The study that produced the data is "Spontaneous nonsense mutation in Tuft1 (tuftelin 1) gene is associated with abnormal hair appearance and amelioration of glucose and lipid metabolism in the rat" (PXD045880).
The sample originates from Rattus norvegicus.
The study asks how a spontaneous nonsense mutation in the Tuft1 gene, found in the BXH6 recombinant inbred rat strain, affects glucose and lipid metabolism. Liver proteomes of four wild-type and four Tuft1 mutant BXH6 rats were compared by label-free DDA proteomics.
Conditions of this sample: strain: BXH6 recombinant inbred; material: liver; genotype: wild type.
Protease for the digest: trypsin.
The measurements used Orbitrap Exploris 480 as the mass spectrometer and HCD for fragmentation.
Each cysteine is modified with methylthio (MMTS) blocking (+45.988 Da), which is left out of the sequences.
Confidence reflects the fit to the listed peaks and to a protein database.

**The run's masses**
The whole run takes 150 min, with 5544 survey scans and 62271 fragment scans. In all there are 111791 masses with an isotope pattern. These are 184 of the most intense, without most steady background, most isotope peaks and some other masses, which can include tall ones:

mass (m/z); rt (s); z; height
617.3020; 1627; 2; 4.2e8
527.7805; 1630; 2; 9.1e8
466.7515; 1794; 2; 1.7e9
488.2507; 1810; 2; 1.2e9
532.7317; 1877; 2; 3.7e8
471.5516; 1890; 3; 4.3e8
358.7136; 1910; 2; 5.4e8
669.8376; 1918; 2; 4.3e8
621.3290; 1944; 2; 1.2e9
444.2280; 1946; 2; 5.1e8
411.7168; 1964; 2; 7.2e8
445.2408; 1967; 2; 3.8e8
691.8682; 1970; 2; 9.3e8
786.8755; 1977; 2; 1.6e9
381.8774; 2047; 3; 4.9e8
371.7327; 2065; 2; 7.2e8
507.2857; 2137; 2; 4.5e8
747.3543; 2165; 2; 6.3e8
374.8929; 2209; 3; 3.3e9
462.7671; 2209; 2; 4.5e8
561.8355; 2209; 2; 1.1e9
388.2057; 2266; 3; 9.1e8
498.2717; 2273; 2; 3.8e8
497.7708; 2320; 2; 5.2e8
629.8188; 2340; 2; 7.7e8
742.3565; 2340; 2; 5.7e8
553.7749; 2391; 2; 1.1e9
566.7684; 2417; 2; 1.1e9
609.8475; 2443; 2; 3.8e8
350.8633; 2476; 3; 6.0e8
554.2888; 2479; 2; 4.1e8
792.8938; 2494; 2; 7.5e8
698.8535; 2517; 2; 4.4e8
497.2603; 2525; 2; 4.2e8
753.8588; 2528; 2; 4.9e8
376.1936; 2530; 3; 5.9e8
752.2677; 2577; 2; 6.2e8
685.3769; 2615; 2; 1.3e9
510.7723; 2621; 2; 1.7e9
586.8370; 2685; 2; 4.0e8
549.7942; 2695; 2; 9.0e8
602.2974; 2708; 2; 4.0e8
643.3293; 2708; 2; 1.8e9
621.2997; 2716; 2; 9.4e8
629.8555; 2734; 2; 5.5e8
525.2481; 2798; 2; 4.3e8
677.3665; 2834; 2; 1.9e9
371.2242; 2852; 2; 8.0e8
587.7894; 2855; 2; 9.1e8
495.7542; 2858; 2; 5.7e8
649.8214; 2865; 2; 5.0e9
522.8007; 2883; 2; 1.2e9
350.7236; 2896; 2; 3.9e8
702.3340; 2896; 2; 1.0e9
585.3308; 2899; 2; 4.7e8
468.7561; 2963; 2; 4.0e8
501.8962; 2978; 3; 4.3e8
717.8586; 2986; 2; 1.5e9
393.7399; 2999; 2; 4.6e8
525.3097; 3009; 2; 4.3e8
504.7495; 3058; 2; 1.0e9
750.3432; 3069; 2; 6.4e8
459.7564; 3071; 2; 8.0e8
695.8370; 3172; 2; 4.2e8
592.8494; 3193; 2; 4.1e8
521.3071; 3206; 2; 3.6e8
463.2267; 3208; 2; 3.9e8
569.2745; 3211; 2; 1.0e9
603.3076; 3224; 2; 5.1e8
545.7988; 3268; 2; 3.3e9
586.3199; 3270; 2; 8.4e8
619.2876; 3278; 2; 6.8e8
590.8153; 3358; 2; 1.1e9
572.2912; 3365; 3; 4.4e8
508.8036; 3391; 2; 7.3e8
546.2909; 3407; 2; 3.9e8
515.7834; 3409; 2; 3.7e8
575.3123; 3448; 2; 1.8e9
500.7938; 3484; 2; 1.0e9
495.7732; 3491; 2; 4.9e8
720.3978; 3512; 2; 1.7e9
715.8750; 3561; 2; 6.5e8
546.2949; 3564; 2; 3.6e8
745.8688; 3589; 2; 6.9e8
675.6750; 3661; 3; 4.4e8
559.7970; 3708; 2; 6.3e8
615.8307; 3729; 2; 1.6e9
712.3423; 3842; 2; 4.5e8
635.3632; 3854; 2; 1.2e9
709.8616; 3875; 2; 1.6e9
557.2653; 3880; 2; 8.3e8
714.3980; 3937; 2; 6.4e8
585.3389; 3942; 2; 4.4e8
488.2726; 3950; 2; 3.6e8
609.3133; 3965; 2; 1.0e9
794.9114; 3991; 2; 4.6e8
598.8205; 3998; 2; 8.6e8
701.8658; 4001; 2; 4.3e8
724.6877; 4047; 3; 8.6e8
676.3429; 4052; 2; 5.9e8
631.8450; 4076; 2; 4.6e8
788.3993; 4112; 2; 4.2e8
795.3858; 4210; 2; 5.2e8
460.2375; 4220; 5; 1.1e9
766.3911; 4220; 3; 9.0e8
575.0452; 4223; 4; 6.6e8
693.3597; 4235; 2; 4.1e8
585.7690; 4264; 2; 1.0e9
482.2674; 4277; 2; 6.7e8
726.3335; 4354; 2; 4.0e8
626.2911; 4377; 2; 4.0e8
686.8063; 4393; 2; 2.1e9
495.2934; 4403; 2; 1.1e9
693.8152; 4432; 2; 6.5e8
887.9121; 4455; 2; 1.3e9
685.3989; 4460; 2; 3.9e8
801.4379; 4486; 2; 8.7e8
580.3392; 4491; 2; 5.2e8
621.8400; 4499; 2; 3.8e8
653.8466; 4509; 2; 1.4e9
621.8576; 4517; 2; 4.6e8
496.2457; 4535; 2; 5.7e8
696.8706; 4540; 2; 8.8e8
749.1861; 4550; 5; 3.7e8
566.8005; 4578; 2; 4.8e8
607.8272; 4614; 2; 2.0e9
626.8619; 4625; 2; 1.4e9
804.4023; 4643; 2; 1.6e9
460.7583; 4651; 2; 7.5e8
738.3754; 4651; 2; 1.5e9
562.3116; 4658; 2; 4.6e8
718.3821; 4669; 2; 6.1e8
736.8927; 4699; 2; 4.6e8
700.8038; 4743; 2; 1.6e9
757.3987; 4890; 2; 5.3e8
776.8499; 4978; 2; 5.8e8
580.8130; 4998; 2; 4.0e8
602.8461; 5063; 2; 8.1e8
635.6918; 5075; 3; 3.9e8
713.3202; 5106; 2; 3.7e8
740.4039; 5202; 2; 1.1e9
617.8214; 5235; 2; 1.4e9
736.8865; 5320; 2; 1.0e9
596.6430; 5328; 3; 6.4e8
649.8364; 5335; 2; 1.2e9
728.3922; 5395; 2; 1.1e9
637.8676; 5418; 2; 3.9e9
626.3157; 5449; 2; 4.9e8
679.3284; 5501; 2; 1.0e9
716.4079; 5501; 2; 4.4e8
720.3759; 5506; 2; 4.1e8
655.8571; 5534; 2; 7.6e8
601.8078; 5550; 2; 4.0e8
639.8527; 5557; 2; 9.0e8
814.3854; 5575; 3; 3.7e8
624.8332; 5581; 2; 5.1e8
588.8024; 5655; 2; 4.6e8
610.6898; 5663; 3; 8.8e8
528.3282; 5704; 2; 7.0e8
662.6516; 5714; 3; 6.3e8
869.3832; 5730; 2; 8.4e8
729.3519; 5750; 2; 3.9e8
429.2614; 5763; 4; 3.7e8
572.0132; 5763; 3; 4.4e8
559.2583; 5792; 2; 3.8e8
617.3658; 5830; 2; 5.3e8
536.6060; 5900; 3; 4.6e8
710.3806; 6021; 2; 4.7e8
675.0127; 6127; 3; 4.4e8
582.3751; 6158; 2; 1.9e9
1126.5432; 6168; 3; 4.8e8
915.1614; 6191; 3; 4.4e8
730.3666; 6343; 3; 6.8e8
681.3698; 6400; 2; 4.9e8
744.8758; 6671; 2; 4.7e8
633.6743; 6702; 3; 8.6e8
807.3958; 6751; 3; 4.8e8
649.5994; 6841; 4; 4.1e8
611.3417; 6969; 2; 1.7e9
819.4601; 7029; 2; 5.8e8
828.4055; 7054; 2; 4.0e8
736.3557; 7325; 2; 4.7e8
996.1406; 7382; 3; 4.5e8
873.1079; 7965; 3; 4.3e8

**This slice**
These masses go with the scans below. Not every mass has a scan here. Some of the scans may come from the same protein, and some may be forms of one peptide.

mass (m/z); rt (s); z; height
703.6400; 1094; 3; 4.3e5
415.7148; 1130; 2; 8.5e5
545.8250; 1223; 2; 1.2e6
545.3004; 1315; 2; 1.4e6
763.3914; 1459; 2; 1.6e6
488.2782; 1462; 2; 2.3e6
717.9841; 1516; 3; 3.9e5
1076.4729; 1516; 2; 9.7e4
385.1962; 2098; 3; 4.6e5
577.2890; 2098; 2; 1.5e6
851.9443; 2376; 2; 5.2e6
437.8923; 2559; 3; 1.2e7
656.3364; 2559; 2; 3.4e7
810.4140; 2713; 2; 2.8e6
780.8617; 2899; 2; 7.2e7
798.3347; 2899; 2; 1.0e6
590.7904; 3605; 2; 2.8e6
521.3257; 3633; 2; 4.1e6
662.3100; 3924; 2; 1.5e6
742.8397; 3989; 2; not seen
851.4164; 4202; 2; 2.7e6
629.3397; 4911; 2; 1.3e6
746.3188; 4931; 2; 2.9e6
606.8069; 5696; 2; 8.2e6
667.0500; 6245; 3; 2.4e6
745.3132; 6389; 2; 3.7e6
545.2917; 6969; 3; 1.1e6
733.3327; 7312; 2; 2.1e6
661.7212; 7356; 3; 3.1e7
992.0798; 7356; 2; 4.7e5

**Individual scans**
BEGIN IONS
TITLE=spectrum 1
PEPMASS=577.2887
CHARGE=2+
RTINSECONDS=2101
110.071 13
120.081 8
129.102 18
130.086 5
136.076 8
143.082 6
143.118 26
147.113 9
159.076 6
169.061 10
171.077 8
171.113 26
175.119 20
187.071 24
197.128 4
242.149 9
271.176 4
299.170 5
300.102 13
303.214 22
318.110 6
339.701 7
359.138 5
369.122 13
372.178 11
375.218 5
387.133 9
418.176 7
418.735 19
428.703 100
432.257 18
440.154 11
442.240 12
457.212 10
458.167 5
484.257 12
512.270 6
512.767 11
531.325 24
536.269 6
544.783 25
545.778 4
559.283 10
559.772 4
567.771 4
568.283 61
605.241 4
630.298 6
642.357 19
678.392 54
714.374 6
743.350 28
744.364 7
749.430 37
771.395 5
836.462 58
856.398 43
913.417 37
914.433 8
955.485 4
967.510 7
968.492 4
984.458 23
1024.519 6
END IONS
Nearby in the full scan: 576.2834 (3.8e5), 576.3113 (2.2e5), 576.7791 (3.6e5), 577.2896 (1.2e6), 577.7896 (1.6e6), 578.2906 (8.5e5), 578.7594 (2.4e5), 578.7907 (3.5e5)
Rank 1: EGMSAFVEKR
Confidence: 0.99
Next best: none found
Peaks accounted for:
- 568.283: precursor-H2O^2
- 836.462: y7
- 678.392: y5
- 749.430: y6
- 531.325: y4
- 187.071: b2
- 303.214: y2
- 175.119: y1
- 418.735: y7^2
- 432.257: y3
- 300.102: b3-H2O
- 484.257: y8^2
- 512.767: y9^2
- 169.061: b2-H2O
- 387.133: b4-H2O
- 120.081: imm F
- 339.701: y5^2
- 967.510: y8
- 318.110: b3
- 1024.519: y9
- 159.076: a2
- 458.167: b5-H2O
- 375.218: y6^2
- 605.241: b6-H2O

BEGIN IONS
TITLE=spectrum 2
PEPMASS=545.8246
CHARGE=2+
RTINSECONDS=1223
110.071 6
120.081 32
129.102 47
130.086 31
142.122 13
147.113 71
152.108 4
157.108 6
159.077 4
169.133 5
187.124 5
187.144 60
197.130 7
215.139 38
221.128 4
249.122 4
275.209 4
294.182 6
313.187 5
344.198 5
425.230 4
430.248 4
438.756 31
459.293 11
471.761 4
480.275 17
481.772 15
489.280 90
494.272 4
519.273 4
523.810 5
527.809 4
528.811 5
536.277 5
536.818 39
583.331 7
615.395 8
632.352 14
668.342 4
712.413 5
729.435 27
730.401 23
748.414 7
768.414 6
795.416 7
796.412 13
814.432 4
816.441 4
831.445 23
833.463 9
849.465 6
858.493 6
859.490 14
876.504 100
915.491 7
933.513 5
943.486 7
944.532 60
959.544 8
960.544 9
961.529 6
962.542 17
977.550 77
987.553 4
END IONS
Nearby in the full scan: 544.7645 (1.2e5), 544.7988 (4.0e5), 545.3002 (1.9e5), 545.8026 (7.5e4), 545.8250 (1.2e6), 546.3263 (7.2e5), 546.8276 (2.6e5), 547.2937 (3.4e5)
Rank 1: ITFNRPSKK
Confidence: 0.99
Next best: none found
Peaks accounted for:
- 876.504: y7
- 489.280: y8^2
- 977.550: y8
- 147.113: y1
- 944.532: b8
- 187.144: a2
- 129.102: y1-H2O
- 536.818: precursor-H2O^2
- 215.139: b2
- 120.081: imm F
- 130.086: y1-NH3
- 438.756: y7^2
- 729.435: y6
- 480.275: y8-H2O^2
- 632.352: b5
- 459.293: y4
- 960.544: y8-H2O 13C
- 959.544: y8-H2O
- 615.395: y5
- 197.130: b2-H2O
- 858.493: y7-H2O
- 313.187: internal PSK
- 712.413: y6-NH3
- 344.198: b3-H2O
- 430.248: y7-NH3^2
- 816.441: b7
- 275.209: y2
- 221.128: internal TF-CO
- 249.122: internal TF

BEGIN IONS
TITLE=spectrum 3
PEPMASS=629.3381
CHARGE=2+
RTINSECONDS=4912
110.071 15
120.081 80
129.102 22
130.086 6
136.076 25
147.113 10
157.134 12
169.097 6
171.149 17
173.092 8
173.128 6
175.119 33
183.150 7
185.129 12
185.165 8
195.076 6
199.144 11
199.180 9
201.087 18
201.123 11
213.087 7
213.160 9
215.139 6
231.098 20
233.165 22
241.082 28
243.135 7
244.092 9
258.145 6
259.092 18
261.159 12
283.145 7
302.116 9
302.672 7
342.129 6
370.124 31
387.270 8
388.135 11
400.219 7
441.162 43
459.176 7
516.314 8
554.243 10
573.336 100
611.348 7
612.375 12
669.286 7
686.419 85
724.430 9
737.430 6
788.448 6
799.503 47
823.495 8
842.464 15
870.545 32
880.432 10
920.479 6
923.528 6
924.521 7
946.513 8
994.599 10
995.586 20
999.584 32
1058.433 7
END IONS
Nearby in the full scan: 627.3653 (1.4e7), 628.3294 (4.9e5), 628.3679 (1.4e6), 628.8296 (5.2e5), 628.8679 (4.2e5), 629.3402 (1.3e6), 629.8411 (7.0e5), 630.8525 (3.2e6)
Rank 1: EEEALLGEIVR
Confidence: 0.99
Next best: none found
Peaks accounted for:
- 573.336: y5
- 686.419: y6
- 799.503: y7
- 441.162: b4-H2O
- 175.119: y1
- 999.584: y9
- 870.545: y8
- 370.124: b3-H2O
- 241.082: b2-H2O
- 231.098: a2
- 201.087: internal EA
- 259.092: b2
- 157.134: internal AL-CO
- 185.129: internal AL
- 388.135: b3
- 554.243: b5-H2O
- 213.160: internal IV
- 387.270: y3
- 185.165: internal IV-CO
- 516.314: y4
- 173.092: internal EA-CO
- 243.135: internal EI
- 459.176: b4
- 215.139: internal EI-CO

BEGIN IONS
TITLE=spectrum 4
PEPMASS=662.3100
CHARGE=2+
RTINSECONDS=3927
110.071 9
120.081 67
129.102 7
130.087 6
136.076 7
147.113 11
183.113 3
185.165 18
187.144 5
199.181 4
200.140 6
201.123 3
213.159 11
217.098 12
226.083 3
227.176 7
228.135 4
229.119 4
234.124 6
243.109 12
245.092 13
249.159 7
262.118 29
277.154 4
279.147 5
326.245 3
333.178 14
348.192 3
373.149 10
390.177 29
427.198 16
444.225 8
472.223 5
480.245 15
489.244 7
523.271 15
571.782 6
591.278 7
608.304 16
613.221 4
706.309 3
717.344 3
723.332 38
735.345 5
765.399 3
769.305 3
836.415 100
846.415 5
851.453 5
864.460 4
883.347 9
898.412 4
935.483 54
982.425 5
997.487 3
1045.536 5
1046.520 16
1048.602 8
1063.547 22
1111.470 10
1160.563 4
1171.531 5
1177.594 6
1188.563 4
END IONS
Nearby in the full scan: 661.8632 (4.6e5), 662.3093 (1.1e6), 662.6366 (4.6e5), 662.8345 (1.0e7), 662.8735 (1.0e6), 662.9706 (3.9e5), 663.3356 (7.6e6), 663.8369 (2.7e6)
Rank 1: IVEVNGVCMEGK
Confidence: 0.90
Next best: none found
Peaks accounted for:
- 185.165: a2
- 333.178: y3
- 147.113: y1
- 213.159: b2
- 1111.470: y10
- 883.347: y8
- 129.102: y1-H2O
- 130.087: y1-NH3
- 982.425: y9
- 613.221: y5
- 769.305: y7

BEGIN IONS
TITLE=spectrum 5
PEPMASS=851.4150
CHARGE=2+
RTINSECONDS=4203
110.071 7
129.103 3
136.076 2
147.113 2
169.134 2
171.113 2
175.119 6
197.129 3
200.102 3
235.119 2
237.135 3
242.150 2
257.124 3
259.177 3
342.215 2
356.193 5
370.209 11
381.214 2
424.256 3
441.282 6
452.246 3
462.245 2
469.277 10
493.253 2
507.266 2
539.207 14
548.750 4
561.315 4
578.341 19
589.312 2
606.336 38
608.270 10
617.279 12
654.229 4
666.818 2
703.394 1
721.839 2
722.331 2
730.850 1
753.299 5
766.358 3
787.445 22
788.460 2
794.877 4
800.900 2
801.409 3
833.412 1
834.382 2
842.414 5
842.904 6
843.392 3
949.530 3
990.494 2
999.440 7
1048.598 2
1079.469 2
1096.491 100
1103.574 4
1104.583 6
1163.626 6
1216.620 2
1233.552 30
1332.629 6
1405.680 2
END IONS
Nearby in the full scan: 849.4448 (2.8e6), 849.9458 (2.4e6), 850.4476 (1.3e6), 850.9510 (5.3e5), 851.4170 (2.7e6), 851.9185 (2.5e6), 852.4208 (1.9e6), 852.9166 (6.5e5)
Rank 1: LGAQVHPFVVDCSQR
Confidence: 0.99
Next best: none found
Peaks accounted for:
- 1096.491: y9
- 606.336: b6
- 1233.552: y10
- 578.341: a6
- 539.207: y4
- 617.279: y10^2
- 370.209: b4
- 469.277: b5
- 608.270: y10-H2O^2
- 110.071: imm H
- 999.440: y8
- 441.282: a5
- 175.119: y1
- 1163.626: b11
- 842.904: precursor-NH3^2
- 1332.629: y11
- 356.193: internal GAQV
- 753.299: y6
- 842.414: precursor-H2O^2
- 654.229: y5
- 794.877: y14^2
- 548.750: y9^2
- 257.124: internal GAQ
- 766.358: y13^2
- 237.135: internal VH
- 949.530: b9
- 452.246: b5-NH3
- 200.102: internal AQ
- 235.119: internal HP
- 242.150: b3
- 722.331: y12-NH3^2
- 1048.598: b10
- 721.839: y12-H2O^2
- 589.312: b6-NH3
- 462.245: internal QVHP
- 1079.469: y9-NH3
- 666.818: y11^2
- 171.113: b2
- 342.215: a4
- 730.850: y12^2
- 703.394: b7

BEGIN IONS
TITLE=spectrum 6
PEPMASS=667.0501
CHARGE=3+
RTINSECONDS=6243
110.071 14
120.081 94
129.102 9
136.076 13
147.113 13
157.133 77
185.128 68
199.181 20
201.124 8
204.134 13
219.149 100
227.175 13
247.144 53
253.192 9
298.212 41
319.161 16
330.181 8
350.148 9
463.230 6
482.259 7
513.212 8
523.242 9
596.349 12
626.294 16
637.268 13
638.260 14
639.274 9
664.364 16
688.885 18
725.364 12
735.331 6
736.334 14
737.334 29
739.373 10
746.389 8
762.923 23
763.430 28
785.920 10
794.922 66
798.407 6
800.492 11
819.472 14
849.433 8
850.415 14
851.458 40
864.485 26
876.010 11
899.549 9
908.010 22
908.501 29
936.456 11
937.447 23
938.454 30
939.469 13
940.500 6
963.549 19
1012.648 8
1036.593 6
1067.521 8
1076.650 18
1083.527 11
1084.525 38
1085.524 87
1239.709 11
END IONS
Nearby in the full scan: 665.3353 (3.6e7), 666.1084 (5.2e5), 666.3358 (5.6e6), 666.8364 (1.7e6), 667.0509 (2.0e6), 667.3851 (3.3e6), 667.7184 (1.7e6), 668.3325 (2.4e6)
Rank 1: ALLLPDHYLVTVM(ox)LSGIK
Confidence: 0.99
Next best: none found
Peaks accounted for:
- 157.133: a2
- 185.128: b2
- 794.922: y14^2
- 298.212: b3
- 851.458: y15^2
- 763.430: y7
- 864.485: y8
- 762.923: y14-CH4SO^2
- 908.010: y16^2
- 963.549: y9
- 1076.650: y10
- 688.885: y12^2
- 626.294: internal PDHYL
- 664.364: y6
- 110.071: imm H
- 136.076: imm Y
- 147.113: y1
- 725.364: internal PDHYLV
- 800.492: y8-CH4SO
- 876.010: y16-CH4SO^2
- 1239.709: y11
- 785.920: y14-H2O^2
- 899.549: y9-CH4SO
- 350.148: internal PDH
- 129.102: y1-H2O
- 746.389: y13^2
- 513.212: internal PDHY
- 463.230: internal LPDH
- 1036.593: b9

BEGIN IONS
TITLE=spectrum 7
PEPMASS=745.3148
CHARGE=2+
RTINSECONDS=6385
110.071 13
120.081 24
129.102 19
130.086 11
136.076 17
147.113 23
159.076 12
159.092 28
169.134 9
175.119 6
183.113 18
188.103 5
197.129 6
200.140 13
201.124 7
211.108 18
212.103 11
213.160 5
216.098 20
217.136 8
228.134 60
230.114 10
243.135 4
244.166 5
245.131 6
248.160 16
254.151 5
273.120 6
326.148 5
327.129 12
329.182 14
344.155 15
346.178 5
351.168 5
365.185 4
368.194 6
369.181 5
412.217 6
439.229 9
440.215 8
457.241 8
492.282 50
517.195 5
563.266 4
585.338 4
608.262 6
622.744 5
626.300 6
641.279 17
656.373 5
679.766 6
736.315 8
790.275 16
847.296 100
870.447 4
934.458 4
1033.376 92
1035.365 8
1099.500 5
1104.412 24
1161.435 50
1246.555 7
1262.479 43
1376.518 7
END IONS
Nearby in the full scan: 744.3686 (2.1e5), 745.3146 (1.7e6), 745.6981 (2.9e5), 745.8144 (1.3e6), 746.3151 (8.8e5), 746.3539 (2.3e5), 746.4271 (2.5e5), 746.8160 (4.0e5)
Rank 1: LNTGAWGCCPFTK
Confidence: 0.99
Next best: none found
Peaks accounted for:
- 847.296: y7
- 1033.376: y8
- 228.134: b2
- 1161.435: y10
- 492.282: y4
- 1262.479: y11
- 159.092: imm W
- 120.081: imm F
- 1104.412: y9
- 147.113: y1
- 216.098: internal NT
- 129.102: y1-H2O
- 211.108: b2-NH3
- 641.279: y5
- 248.160: y2
- 790.275: y6
- 344.155: internal NTGA
- 329.182: b3
- 200.140: a2
- 159.076: internal TG
- 130.086: y1-NH3
- 212.103: internal TGA-H2O
- 230.114: internal TGA
- 439.229: b5-H2O
- 440.215: b5-NH3
- 457.241: b5
- 1376.518: y12
- 273.120: internal NTG
- 679.766: y12-H2O^2
- 368.194: b4-H2O
- 346.178: internal PFT
- 517.195: y8^2
- 188.103: internal NT-CO
- 622.744: y11-H2O^2

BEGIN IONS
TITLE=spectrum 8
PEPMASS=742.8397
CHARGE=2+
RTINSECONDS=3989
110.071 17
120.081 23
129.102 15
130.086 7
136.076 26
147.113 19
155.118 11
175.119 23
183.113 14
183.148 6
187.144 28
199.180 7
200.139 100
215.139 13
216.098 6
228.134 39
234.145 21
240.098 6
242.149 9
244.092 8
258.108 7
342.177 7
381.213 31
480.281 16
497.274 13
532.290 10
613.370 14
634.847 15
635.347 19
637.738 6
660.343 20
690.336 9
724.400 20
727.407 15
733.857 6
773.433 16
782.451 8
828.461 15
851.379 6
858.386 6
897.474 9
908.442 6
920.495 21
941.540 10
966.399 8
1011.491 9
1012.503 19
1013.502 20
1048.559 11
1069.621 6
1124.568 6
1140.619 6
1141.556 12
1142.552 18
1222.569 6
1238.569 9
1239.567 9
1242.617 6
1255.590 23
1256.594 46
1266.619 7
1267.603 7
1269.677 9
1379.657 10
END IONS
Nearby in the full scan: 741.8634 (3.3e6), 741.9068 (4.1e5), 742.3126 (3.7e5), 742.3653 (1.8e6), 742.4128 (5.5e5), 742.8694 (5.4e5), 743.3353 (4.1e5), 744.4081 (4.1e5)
Rank 1: SACEQFIQQQTR
Confidence: 0.90
Next best: none found
Peaks accounted for:
- 175.119: y1
- 120.081: imm F
- 920.495: y7
- 660.343: y5
- 773.433: y6
- 1048.559: y8
- 532.290: y4

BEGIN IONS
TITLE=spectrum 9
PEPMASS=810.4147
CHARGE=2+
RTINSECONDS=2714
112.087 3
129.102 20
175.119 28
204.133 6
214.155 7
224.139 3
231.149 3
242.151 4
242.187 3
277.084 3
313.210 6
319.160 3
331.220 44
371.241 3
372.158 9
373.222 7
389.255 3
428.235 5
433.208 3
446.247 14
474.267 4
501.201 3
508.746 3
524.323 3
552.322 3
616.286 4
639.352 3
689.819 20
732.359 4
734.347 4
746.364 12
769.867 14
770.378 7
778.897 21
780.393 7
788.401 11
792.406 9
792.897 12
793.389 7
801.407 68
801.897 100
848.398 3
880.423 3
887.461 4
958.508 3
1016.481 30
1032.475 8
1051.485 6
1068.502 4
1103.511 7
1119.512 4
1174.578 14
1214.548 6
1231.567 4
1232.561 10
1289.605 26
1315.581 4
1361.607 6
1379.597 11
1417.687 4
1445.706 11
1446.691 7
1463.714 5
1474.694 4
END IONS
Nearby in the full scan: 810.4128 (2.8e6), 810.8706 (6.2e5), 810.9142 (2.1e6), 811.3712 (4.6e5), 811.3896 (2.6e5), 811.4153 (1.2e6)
Rank 1: KLFYSTFATDDRR
Confidence: 0.99
Next best: none found
Peaks accounted for:
- 801.897: precursor-NH3^2
- 801.407: precursor-H2O^2
- 331.220: y2
- 175.119: y1
- 1289.605: b11
- 689.819: y11^2
- 446.247: y3
- 1174.578: b10
- 746.364: y12^2
- 1445.706: b12
- 1361.607: y11-NH3
- 1214.548: y10-NH3
- 313.210: y2-H2O
- 1051.485: y9-NH3
- 428.235: y3-H2O
- 887.461: b7
- 1068.502: y9
- 1474.694: y12-NH3
- 616.286: y10^2
- 1231.567: y10
- 389.255: b3
- 958.508: b8
- 639.352: b5
- 242.187: b2
- 112.087: imm R-NH3
- 552.322: b4
- 524.323: a4
- 880.423: y7
- 371.241: b3-H2O

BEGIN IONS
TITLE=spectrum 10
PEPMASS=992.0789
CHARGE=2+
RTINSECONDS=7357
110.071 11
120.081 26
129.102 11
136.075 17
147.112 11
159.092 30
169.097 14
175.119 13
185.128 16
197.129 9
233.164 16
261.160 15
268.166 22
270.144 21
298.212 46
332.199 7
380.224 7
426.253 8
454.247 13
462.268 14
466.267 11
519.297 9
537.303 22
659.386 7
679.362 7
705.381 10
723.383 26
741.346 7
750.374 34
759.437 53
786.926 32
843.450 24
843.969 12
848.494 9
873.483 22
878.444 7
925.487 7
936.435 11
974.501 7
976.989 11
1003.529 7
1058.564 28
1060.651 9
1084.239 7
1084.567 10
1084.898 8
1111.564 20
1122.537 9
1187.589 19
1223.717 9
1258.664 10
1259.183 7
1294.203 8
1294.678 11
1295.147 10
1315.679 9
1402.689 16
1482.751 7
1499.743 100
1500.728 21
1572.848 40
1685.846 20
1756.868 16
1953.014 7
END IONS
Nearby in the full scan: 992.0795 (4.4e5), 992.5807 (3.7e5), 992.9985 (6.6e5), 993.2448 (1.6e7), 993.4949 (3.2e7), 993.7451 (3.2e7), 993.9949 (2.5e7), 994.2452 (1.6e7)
Relative to scan 6, the neutral mass is about 15.99 Da lighter. The peaks in common include that scan's b2, b3 and y1. Shifted by that mass, divided by the ion's charge: that scan's y8 to 848.494, y10 to 1060.651, y11 to 1223.717, y14^2 to 786.926.
Rank 1: ALLLPDHYLVTVMLSGIK
Confidence: 0.90
Next best: none found
Peaks accounted for:
- 298.212: b3
- 1572.848: y14
- 786.926: y14^2
- 136.075: imm Y
- 185.128: b2
- 110.071: imm H
- 129.102: y1-H2O
- 147.112: y1
- 1223.717: y11
- 1060.651: y10
- 848.494: y8
- 659.386: b12-H2O^2

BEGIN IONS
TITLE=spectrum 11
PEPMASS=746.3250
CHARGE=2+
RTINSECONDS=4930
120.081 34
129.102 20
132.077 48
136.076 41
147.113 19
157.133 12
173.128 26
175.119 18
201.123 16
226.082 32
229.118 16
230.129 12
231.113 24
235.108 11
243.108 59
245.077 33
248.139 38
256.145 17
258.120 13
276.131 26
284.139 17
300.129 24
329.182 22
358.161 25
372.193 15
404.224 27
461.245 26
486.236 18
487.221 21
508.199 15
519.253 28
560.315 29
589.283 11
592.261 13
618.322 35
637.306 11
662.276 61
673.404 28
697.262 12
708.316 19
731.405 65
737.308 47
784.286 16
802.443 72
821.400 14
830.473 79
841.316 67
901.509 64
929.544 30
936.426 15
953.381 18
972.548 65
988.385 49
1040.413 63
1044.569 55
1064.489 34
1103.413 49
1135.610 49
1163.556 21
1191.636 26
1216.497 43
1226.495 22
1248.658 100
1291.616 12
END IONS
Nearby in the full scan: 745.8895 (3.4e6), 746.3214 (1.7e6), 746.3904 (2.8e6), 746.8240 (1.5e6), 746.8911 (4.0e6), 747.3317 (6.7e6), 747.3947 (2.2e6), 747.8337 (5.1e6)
Rank 1: QFLDFGSSNACEK
Confidence: 0.90
Next best: none found
Peaks accounted for:
- 841.316: y8
- 1103.413: y10
- 988.385: y9
- 737.308: precursor-H2O^2
- 248.139: a2
- 120.081: imm F
- 276.131: b2
- 487.221: b4-NH3
- 129.102: y1-H2O
- 147.113: y1
- 486.236: b4-H2O
- 784.286: y7
- 372.193: b3-NH3
- 258.120: b2-H2O
- 697.262: y6
Probably co-isolated: NQGFDVVLVDTAGR, charge 2, m/z 745.89; its peaks: y1 175.119, b2 243.108, b3 300.129, y4 404.224, y5 519.253, y6 618.322, y7 731.405, y8 830.473, y9 929.544, y10 1044.569, y11 1191.636, y12 1248.658

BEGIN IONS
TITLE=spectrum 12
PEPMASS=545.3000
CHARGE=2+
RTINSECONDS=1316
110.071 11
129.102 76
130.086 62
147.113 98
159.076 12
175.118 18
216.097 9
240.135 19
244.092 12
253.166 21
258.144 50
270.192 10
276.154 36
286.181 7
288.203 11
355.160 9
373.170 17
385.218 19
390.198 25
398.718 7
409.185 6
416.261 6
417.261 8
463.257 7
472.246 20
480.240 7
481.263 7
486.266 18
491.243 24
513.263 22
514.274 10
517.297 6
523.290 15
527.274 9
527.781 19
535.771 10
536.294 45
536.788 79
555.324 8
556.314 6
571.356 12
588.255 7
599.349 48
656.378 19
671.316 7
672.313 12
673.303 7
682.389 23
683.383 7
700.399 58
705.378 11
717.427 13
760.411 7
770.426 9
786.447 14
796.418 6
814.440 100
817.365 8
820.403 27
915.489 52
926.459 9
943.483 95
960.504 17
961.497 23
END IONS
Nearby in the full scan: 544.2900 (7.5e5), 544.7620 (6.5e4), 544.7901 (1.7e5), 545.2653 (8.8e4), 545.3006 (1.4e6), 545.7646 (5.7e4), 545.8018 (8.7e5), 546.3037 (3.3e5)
Rank 1: LRDTLTNEK
Confidence: 0.99
Next best: none found
Peaks accounted for:
- 814.440: b7
- 147.113: y1
- 943.483: b8
- 536.788: precursor-NH3^2
- 129.102: y1-H2O
- 130.086: y1-NH3
- 700.399: b6
- 915.489: a8
- 258.144: y2-H2O
- 599.349: b5
- 536.294: precursor-H2O^2
- 276.154: y2
- 820.403: y7
- 390.198: y3
- 491.243: y4
- 682.389: b6-H2O
- 253.166: b2-NH3
- 472.246: b8^2
- 385.218: b3
- 486.266: b4
- 373.170: y3-NH3
- 786.447: a7
- 571.356: a5
- 244.092: internal NE
- 705.378: y6
- 270.192: b2
- 926.459: b8-NH3
- 216.097: internal TN
- 480.240: y8-NH3^2
- 398.718: b7-H2O^2

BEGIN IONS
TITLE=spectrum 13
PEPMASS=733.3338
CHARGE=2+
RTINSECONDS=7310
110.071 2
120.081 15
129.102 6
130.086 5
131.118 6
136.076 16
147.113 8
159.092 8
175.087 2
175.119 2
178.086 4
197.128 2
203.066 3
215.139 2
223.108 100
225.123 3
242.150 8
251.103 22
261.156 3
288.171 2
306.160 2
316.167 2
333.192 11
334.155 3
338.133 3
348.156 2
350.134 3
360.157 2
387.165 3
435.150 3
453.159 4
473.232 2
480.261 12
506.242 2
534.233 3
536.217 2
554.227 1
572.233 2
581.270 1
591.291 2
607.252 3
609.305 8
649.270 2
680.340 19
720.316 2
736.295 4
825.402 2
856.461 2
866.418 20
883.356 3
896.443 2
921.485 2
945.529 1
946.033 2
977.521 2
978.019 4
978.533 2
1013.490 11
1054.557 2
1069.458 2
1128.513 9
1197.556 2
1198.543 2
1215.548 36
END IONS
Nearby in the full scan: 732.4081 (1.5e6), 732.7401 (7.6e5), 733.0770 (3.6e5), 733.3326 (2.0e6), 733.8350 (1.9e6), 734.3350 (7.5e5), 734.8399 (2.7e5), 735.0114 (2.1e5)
Rank 1: SYSDFWAEFWK
Confidence: 0.90
Next best: none found
Peaks accounted for:
- 223.108: a2
- 1215.548: y9
- 251.103: b2
- 866.418: y6
- 680.340: y5
- 136.076: imm Y
- 120.081: imm F
- 480.261: y3
- 1013.490: y7
- 333.192: y2
- 1128.513: y8
- 609.305: y4
- 147.113: y1
- 159.092: imm W
- 129.102: y1-H2O
- 130.086: y1-NH3
- 453.159: b4
- 338.133: b3
- 534.233: internal FWAE
- 334.155: internal FW
- 435.150: b4-H2O
- 387.165: internal WAE
- 203.066: internal SD
- 350.134: internal SDF
- 316.167: y2-NH3
- 536.217: internal SDFW
- 306.160: internal FW-CO
- 348.156: internal AEF
- 591.291: y4-H2O

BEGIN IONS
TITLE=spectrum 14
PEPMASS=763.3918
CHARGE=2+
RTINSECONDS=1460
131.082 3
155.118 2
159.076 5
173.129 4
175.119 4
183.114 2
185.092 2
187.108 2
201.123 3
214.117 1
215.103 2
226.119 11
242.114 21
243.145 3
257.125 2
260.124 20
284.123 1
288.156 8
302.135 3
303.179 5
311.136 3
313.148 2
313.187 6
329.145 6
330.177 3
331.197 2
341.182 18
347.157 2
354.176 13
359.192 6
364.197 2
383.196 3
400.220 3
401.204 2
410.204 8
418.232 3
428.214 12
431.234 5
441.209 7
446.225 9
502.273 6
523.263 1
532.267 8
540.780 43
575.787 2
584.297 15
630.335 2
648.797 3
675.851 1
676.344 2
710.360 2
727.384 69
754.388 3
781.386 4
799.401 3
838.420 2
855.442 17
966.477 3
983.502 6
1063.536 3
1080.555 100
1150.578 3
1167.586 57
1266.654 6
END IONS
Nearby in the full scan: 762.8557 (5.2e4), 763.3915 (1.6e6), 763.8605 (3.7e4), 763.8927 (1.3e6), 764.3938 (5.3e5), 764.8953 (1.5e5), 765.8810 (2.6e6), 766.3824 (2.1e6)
Rank 1: SATVSPQQPQAQQR
Confidence: 0.99
Next best: none found
Peaks accounted for:
- 1080.555: y9
- 727.384: y6
- 1167.586: y10
- 540.780: y9^2
- 242.114: b3-H2O
- 260.124: b3
- 341.182: b4-H2O
- 855.442: y7
- 584.297: y10^2
- 354.176: internal PQQ
- 428.214: b5-H2O
- 226.119: internal PQ
- 446.225: b5
- 288.156: internal TVS
- 532.267: y9-NH3^2
- 441.209: internal SPQQ
- 359.192: b4
- 1266.654: y11
- 983.502: y8
- 502.273: y4
- 159.076: b2
- 303.179: y2
- 431.234: y3
- 175.119: y1
- 173.129: internal TV-CO
- 781.386: b8-H2O
- 201.123: internal TV
- 966.477: y8-NH3
- 754.388: precursor-H2O^2
- 1063.536: y9-NH3
- 799.401: b8
- 418.232: a5
- 131.082: a2
- 710.360: y6-NH3
- 187.108: internal VS
- 575.787: y10-NH3^2
- 331.197: a4
- 838.420: y7-NH3
- 630.335: y5
- 313.148: internal SPQ
- 183.114: internal TV-H2O
- 257.125: internal QQ
- 185.092: internal SP

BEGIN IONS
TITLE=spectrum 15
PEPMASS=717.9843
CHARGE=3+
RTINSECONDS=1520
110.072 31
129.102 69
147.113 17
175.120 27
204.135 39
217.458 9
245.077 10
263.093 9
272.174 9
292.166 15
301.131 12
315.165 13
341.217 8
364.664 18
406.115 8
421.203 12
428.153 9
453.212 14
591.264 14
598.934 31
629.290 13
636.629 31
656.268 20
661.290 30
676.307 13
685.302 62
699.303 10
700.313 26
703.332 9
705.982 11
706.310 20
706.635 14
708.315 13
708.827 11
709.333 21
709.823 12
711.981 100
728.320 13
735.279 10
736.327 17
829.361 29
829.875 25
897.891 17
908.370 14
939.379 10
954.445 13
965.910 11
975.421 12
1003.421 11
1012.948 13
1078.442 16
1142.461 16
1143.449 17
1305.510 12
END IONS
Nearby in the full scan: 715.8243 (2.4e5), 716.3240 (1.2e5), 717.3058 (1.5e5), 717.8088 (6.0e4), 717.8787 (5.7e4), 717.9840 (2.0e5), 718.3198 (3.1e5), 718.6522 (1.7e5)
Rank 1: EDLHEEEGKEDLHEEEGK
Confidence: 0.99
Next best: none found
Peaks accounted for:
- 711.981: precursor-H2O^3
- 129.102: y1-H2O
- 204.135: y2
- 110.072: imm H
- 636.629: y16^3
- 598.934: y15^3
- 829.361: y14^2
- 700.313: y12^2
- 656.268: b11^2
- 364.664: y6^2
- 147.113: y1
- 897.891: y15^2
- 591.264: y5
- 728.320: y6
- 315.165: y3-H2O
- 954.445: y16^2
- 421.203: y7^2
- 965.910: b16-H2O^2
- 1003.421: b17^2
- 245.077: b2
- 939.379: b8

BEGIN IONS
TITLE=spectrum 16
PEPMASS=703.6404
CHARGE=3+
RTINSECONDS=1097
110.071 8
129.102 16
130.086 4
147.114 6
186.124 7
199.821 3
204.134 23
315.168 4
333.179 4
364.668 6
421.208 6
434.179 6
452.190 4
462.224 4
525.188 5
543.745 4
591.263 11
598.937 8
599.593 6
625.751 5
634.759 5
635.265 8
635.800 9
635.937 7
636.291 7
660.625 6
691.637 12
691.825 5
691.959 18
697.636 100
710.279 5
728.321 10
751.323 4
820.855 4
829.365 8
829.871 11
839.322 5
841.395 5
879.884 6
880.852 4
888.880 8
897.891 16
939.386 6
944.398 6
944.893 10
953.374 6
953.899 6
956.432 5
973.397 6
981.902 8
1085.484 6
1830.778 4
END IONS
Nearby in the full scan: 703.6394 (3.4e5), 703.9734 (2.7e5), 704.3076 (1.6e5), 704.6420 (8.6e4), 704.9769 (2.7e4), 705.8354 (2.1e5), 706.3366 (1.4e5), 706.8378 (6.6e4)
Rank 1: EGQHEEEGKEDLHEEEGK
Confidence: 0.99
Next best: none found
Peaks accounted for:
- 697.636: precursor-H2O^3
- 204.134: y2
- 129.102: y1-H2O
- 897.891: y15^2
- 829.871: y14^2 13C
- 591.263: y5
- 728.321: y6
- 944.893: b16-NH3^2
- 635.800: y11^2
- 598.937: y15^3
- 829.365: y14^2
- 110.071: imm H
- 888.880: b15^2
- 981.902: b17^2
- 186.124: y2-H2O
- 434.179: b4-H2O
- 953.374: b16^2
- 421.208: y7^2
- 944.398: b16-H2O^2
- 1085.484: y9
- 147.114: y1
- 364.668: y6^2
- 660.625: y17^3
- 973.397: b17-NH3^2
- 956.432: y8
- 841.395: y7
- 625.751: b11-H2O^2
- 839.322: b7
- 710.279: b6
- 634.759: b11^2
- 462.224: y4
- 315.168: y3-H2O
- 333.179: y3
- 452.190: b4
- 751.323: b13-NH3^2
- 820.855: y14-NH3^2
- 130.086: y1-NH3

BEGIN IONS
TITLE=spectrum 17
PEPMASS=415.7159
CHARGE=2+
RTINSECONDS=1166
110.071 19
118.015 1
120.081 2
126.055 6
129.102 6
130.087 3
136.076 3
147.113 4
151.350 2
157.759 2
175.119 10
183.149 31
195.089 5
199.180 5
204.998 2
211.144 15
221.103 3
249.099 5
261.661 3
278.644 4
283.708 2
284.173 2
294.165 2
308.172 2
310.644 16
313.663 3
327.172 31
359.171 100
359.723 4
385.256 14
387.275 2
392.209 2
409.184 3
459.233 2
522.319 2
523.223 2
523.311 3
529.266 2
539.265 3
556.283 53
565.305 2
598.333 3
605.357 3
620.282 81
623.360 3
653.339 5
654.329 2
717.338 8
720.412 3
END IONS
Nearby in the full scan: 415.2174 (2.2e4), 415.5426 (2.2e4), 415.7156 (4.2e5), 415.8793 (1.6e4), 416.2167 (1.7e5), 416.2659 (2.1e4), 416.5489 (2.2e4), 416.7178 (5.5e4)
Rank 1: LPPNSM(ox)R
Confidence: 0.98
Next best: none found
Peaks accounted for:
- 359.171: y6^2
- 620.282: y5
- 556.283: y5-CH4SO
- 327.172: y6-CH4SO^2
- 183.149: a2
- 310.644: y5^2
- 211.144: b2
- 175.119: y1
- 717.338: y6
- 653.339: y6-CH4SO
- 278.644: y5-CH4SO^2
- 409.184: y3
- 523.223: y4
- 459.233: y4-CH4SO

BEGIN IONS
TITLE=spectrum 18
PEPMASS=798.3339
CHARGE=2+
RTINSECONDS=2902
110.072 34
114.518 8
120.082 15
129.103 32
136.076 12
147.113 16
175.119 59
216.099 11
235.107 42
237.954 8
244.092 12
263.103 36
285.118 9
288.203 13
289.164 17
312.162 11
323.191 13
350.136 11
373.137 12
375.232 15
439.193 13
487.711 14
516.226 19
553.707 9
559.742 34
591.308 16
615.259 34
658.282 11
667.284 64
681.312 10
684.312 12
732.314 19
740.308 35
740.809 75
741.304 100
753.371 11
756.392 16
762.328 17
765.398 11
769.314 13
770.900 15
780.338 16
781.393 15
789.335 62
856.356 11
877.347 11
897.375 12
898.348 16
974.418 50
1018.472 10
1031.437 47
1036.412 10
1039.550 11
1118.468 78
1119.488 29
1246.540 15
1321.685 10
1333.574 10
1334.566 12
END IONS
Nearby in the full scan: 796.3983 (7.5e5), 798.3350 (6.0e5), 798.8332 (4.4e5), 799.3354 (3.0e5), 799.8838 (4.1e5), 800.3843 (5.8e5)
Rank 1: DFSQSGPHCSESIR
Confidence: 0.99
Next best: none found
Peaks accounted for:
- 1118.468: y10
- 740.809: y13^2
- 667.284: y12^2
- 789.335: precursor-H2O^2
- 175.119: y1
- 974.418: y8
- 1031.437: y9
- 235.107: a2
- 263.103: b2
- 740.308: y6
- 110.072: imm H
- 615.259: y11-NH3^2
- 559.742: y10^2
- 516.226: y9^2
- 732.314: y13-NH3^2
- 591.308: y5
- 375.232: y3
- 1246.540: y11
- 120.082: imm F
- 487.711: y8^2
- 439.193: y7^2
- 288.203: y2
- 856.356: b8
- 350.136: b3
- 658.282: y12-H2O^2
- 216.099: internal SQ
- 1333.574: y12

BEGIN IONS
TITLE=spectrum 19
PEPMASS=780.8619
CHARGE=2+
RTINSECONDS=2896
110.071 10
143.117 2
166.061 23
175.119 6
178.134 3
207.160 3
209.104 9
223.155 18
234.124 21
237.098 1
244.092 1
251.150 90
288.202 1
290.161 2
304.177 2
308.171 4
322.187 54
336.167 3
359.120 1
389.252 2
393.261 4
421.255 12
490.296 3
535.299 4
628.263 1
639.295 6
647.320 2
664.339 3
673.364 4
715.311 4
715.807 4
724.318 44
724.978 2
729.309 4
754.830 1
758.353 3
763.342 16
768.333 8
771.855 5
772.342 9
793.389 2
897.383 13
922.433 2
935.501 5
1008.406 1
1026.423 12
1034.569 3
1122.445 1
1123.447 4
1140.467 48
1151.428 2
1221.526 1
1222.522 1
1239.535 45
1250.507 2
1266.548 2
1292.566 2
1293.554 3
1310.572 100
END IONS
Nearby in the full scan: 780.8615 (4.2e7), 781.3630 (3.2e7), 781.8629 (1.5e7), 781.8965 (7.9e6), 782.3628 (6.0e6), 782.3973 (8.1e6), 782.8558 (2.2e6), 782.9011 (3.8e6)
Rank 1: LHAVNEEECTTLR
Confidence: 0.99
Next best: none found
Peaks accounted for:
- 1310.572: y11
- 251.150: b2
- 322.187: b3
- 1140.467: y9
- 1239.535: y10
- 724.318: y12^2
- 223.155: a2
- 897.383: y7
- 1026.423: y8
- 421.255: b4
- 110.071: imm H
- 772.342: precursor-NH3^2
- 209.104: internal HA
- 768.333: y6
- 175.119: y1
- 639.295: y5
- 771.855: precursor-H2O^2
- 715.807: y12-NH3^2
- 308.171: internal HAV
- 1123.447: y9-NH3
- 393.261: a4
- 715.311: y12-H2O^2
- 535.299: b5
- 664.339: b6
- 490.296: y4
- 1293.554: y11-NH3
- 304.177: b3-H2O
- 647.320: b6-NH3
- 922.433: b8
- 793.389: b7
- 389.252: y3
- 1292.566: y11-H2O
- 288.202: y2
- 1222.522: y10-NH3
- 1008.406: y8-H2O
- 1221.526: y10-H2O
- 1122.445: y9-H2O
- 628.263: b11-H2O^2
- 244.092: internal NE

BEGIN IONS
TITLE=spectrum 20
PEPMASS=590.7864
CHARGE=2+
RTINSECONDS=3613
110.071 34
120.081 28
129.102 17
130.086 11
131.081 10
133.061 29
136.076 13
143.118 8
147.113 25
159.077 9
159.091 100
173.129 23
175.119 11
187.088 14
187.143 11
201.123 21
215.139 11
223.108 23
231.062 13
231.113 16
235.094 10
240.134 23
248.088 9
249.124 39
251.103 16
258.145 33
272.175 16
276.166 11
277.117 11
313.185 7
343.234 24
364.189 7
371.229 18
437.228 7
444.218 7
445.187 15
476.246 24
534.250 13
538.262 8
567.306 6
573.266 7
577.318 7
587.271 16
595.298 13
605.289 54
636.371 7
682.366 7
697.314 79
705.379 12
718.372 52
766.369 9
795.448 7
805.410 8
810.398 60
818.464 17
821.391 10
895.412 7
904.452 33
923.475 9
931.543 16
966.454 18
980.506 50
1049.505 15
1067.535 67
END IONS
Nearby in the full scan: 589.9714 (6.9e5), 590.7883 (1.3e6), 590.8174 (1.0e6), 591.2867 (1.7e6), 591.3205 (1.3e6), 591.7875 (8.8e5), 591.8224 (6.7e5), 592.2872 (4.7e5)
Rank 1: EFWIESNQK
Confidence: 0.99
Next best: none found
Peaks accounted for:
- 159.091: imm W
- 605.289: y5
- 718.372: y6
- 249.124: a2
- 258.145: y2-NH3
- 904.452: y7
- 120.081: imm F
- 147.113: y1
- 476.246: y4
- 129.102: y1-H2O
- 445.187: b3-H2O
- 130.086: y1-NH3
- 277.117: b2
- 444.218: y7-NH3^2
Probably co-isolated: ISGLIYEETR, charge 2, m/z 590.82; its peaks: y1 175.119, b2 201.123, y2 276.166, b4 371.229, y4 534.250, y5 697.314, y6 810.398, y8 980.506, y9 1067.535

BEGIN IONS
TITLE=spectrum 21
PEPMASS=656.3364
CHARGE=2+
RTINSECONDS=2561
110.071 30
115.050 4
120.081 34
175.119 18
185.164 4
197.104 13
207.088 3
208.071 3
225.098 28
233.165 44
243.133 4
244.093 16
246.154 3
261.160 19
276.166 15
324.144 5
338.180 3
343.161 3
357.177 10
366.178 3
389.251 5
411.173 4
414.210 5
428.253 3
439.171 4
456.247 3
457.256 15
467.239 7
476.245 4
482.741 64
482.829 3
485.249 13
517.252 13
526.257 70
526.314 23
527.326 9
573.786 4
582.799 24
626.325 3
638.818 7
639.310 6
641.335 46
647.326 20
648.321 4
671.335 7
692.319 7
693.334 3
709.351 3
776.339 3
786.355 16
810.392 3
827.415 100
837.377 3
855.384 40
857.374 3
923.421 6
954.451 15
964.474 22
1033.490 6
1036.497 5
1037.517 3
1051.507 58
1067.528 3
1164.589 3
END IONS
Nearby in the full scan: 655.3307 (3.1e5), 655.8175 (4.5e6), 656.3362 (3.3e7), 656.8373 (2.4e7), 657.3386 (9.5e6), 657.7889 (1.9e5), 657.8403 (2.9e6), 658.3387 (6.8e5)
Rank 1: FLSHWDHITR
Confidence: 0.99
Next best: none found
Peaks accounted for:
- 827.415: y6
- 526.257: y8^2
- 482.741: y7^2
- 1051.507: y8
- 641.335: y5
- 233.165: a2
- 120.081: imm F
- 110.071: imm H
- 225.098: internal SH
- 582.799: y9^2
- 526.314: y4
- 964.474: y7
- 647.326: precursor-H2O^2
- 261.160: b2
- 175.119: y1
- 786.355: b6
- 276.166: y2
- 457.256: a4
- 517.252: y8-H2O^2
- 197.104: internal SH-CO
- 485.249: b4
- 467.239: b4-H2O
- 671.335: b5
- 923.421: b7
- 1033.490: y8-H2O
- 1036.497: b8
- 414.210: y6^2
- 389.251: y3
- 324.144: internal HW
- 439.171: internal HWD
- 366.178: internal DHI
- 810.392: y6-NH3
- 207.088: internal SH-H2O
- 338.180: internal LSH
- 1164.589: y9

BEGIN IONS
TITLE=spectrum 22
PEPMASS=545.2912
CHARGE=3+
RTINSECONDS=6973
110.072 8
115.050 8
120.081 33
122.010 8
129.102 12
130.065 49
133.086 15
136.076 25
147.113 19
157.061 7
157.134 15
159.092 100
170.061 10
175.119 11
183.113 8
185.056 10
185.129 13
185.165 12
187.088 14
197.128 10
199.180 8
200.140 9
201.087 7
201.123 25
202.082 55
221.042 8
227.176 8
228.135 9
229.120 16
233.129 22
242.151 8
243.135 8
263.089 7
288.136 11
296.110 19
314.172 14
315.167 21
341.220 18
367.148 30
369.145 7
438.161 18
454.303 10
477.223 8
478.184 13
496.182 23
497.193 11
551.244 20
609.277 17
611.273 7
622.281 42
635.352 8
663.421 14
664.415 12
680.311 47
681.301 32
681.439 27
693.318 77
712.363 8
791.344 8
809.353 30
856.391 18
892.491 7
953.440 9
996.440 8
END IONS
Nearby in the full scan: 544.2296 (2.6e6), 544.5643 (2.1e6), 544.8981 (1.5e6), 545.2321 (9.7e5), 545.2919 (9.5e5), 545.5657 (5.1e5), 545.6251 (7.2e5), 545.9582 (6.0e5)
Rank 1: QLVLLNPYAALCNR
Confidence: 0.99
Next best: none found
Peaks accounted for:
- 693.318: y6
- 622.281: y5
- 681.439: b6
- 136.076: imm Y
- 551.244: y4
- 438.161: y3
- 341.220: b3
- 856.391: y7
- 663.421: b6-H2O
- 664.415: b6-NH3
- 175.119: y1
- 454.303: b4
- 953.440: y8
- 242.151: b2
- 477.223: y8^2

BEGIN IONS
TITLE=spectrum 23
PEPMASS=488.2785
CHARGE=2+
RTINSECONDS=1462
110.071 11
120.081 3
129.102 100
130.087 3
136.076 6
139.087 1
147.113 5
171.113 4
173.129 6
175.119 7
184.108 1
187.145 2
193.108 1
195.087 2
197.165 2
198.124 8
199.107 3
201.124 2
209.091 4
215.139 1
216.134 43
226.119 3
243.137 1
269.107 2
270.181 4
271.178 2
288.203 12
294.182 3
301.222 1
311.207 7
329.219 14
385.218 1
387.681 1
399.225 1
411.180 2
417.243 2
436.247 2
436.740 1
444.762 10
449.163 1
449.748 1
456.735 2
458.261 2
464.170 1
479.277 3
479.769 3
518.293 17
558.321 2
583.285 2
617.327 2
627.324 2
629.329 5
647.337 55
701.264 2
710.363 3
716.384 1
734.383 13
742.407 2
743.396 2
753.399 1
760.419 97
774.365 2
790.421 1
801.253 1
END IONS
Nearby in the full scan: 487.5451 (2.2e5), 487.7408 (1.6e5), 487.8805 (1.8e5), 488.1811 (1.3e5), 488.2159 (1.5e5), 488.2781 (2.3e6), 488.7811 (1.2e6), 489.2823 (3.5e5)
Rank 1: SKIETELR
Confidence: 0.99
Next best: none found
Peaks accounted for:
- 760.419: y6
- 647.337: y5
- 216.134: b2
- 518.293: y4
- 329.219: b3
- 288.203: y2
- 444.762: y7^2
- 198.124: b2-H2O
- 175.119: y1
- 311.207: b3-H2O
- 629.329: y5-H2O
- 199.107: b2-NH3
- 479.277: precursor-H2O^2
- 479.769: precursor-NH3^2
- 417.243: y3
- 742.407: y6-H2O
- 271.178: y2-NH3
- 458.261: b4
- 743.396: y6-NH3
- 436.247: y7-NH3^2
- 301.222: a3

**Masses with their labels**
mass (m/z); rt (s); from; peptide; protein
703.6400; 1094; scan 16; EGQHEEEGKEDLHEEEGK; Hmgn5
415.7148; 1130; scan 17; LPPNSM(ox)R; Eci2
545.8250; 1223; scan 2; ITFNRPSKK; Eci2
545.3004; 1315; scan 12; LRDTLTNEK; Cacybp
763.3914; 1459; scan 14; SATVSPQQPQAQQR; RCG57450 (A6JH59)
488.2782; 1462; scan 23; SKIETELR; Cacybp
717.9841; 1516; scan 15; EDLHEEEGKEDLHEEEGK; Hmgn5
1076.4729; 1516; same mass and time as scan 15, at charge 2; EDLHEEEGKEDLHEEEGK; Hmgn5
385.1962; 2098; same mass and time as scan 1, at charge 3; EGMSAFVEKR; Echs1
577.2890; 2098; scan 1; EGMSAFVEKR; Echs1
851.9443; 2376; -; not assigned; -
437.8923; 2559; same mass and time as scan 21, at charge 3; FLSHWDHITR; Echs1
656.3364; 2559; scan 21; FLSHWDHITR; Echs1
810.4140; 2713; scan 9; KLFYSTFATDDRR; Echs1
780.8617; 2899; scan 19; LHAVNEEECTTLR; Eci2
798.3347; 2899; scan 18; DFSQSGPHCSESIR; Prcp
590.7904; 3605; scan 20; EFWIESNQK; Cyp4v2
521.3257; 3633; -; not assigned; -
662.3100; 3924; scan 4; IVEVNGVCMEGK; Nherf1
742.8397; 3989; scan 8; SACEQFIQQQTR; Cog3
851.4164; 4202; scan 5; LGAQVHPFVVDCSQR; Hsd17b11
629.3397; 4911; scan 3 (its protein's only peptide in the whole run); EEEALLGEIVR; Rasip1 (rests on one peptide)
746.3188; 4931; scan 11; QFLDFGSSNACEK; Pdk2
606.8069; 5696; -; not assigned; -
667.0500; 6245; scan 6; ALLLPDHYLVTVM(ox)LSGIK; Snd1
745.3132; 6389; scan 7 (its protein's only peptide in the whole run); LNTGAWGCCPFTK; Grn (rests on one peptide)
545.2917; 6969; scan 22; QLVLLNPYAALCNR; Ttc36
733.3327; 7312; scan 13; SYSDFWAEFWK; Aacs
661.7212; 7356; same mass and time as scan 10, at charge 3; ALLLPDHYLVTVMLSGIK; Snd1
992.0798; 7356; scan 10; ALLLPDHYLVTVMLSGIK; Snd1

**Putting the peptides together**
- Scans 1, 9 and 21: 3 peptides of Enoyl-CoA hydratase, mitochondrial (Echs1, P14604). These scans cover residues 116-125 and 261-283 of its 290 residues.
- Scans 2, 17 and 19: 3 peptides of Enoyl-CoA delta isomerase 2 (Eci2, Q5XIC0). These scans cover residues 151-159, 337-343 and 357-369 of its 391 residues.
- Scans 12 and 23: 2 peptides of Calcyclin-binding protein (Cacybp, Q6AYK6). These scans cover residues 27-43 of its 229 residues.
- Scans 15 and 16: 2 peptides of High mobility group nucleosome-binding domain-containing protein 5 (Hmgn5, B4F777). These scans cover residues 271-288 and 343-360 of its 429 residues.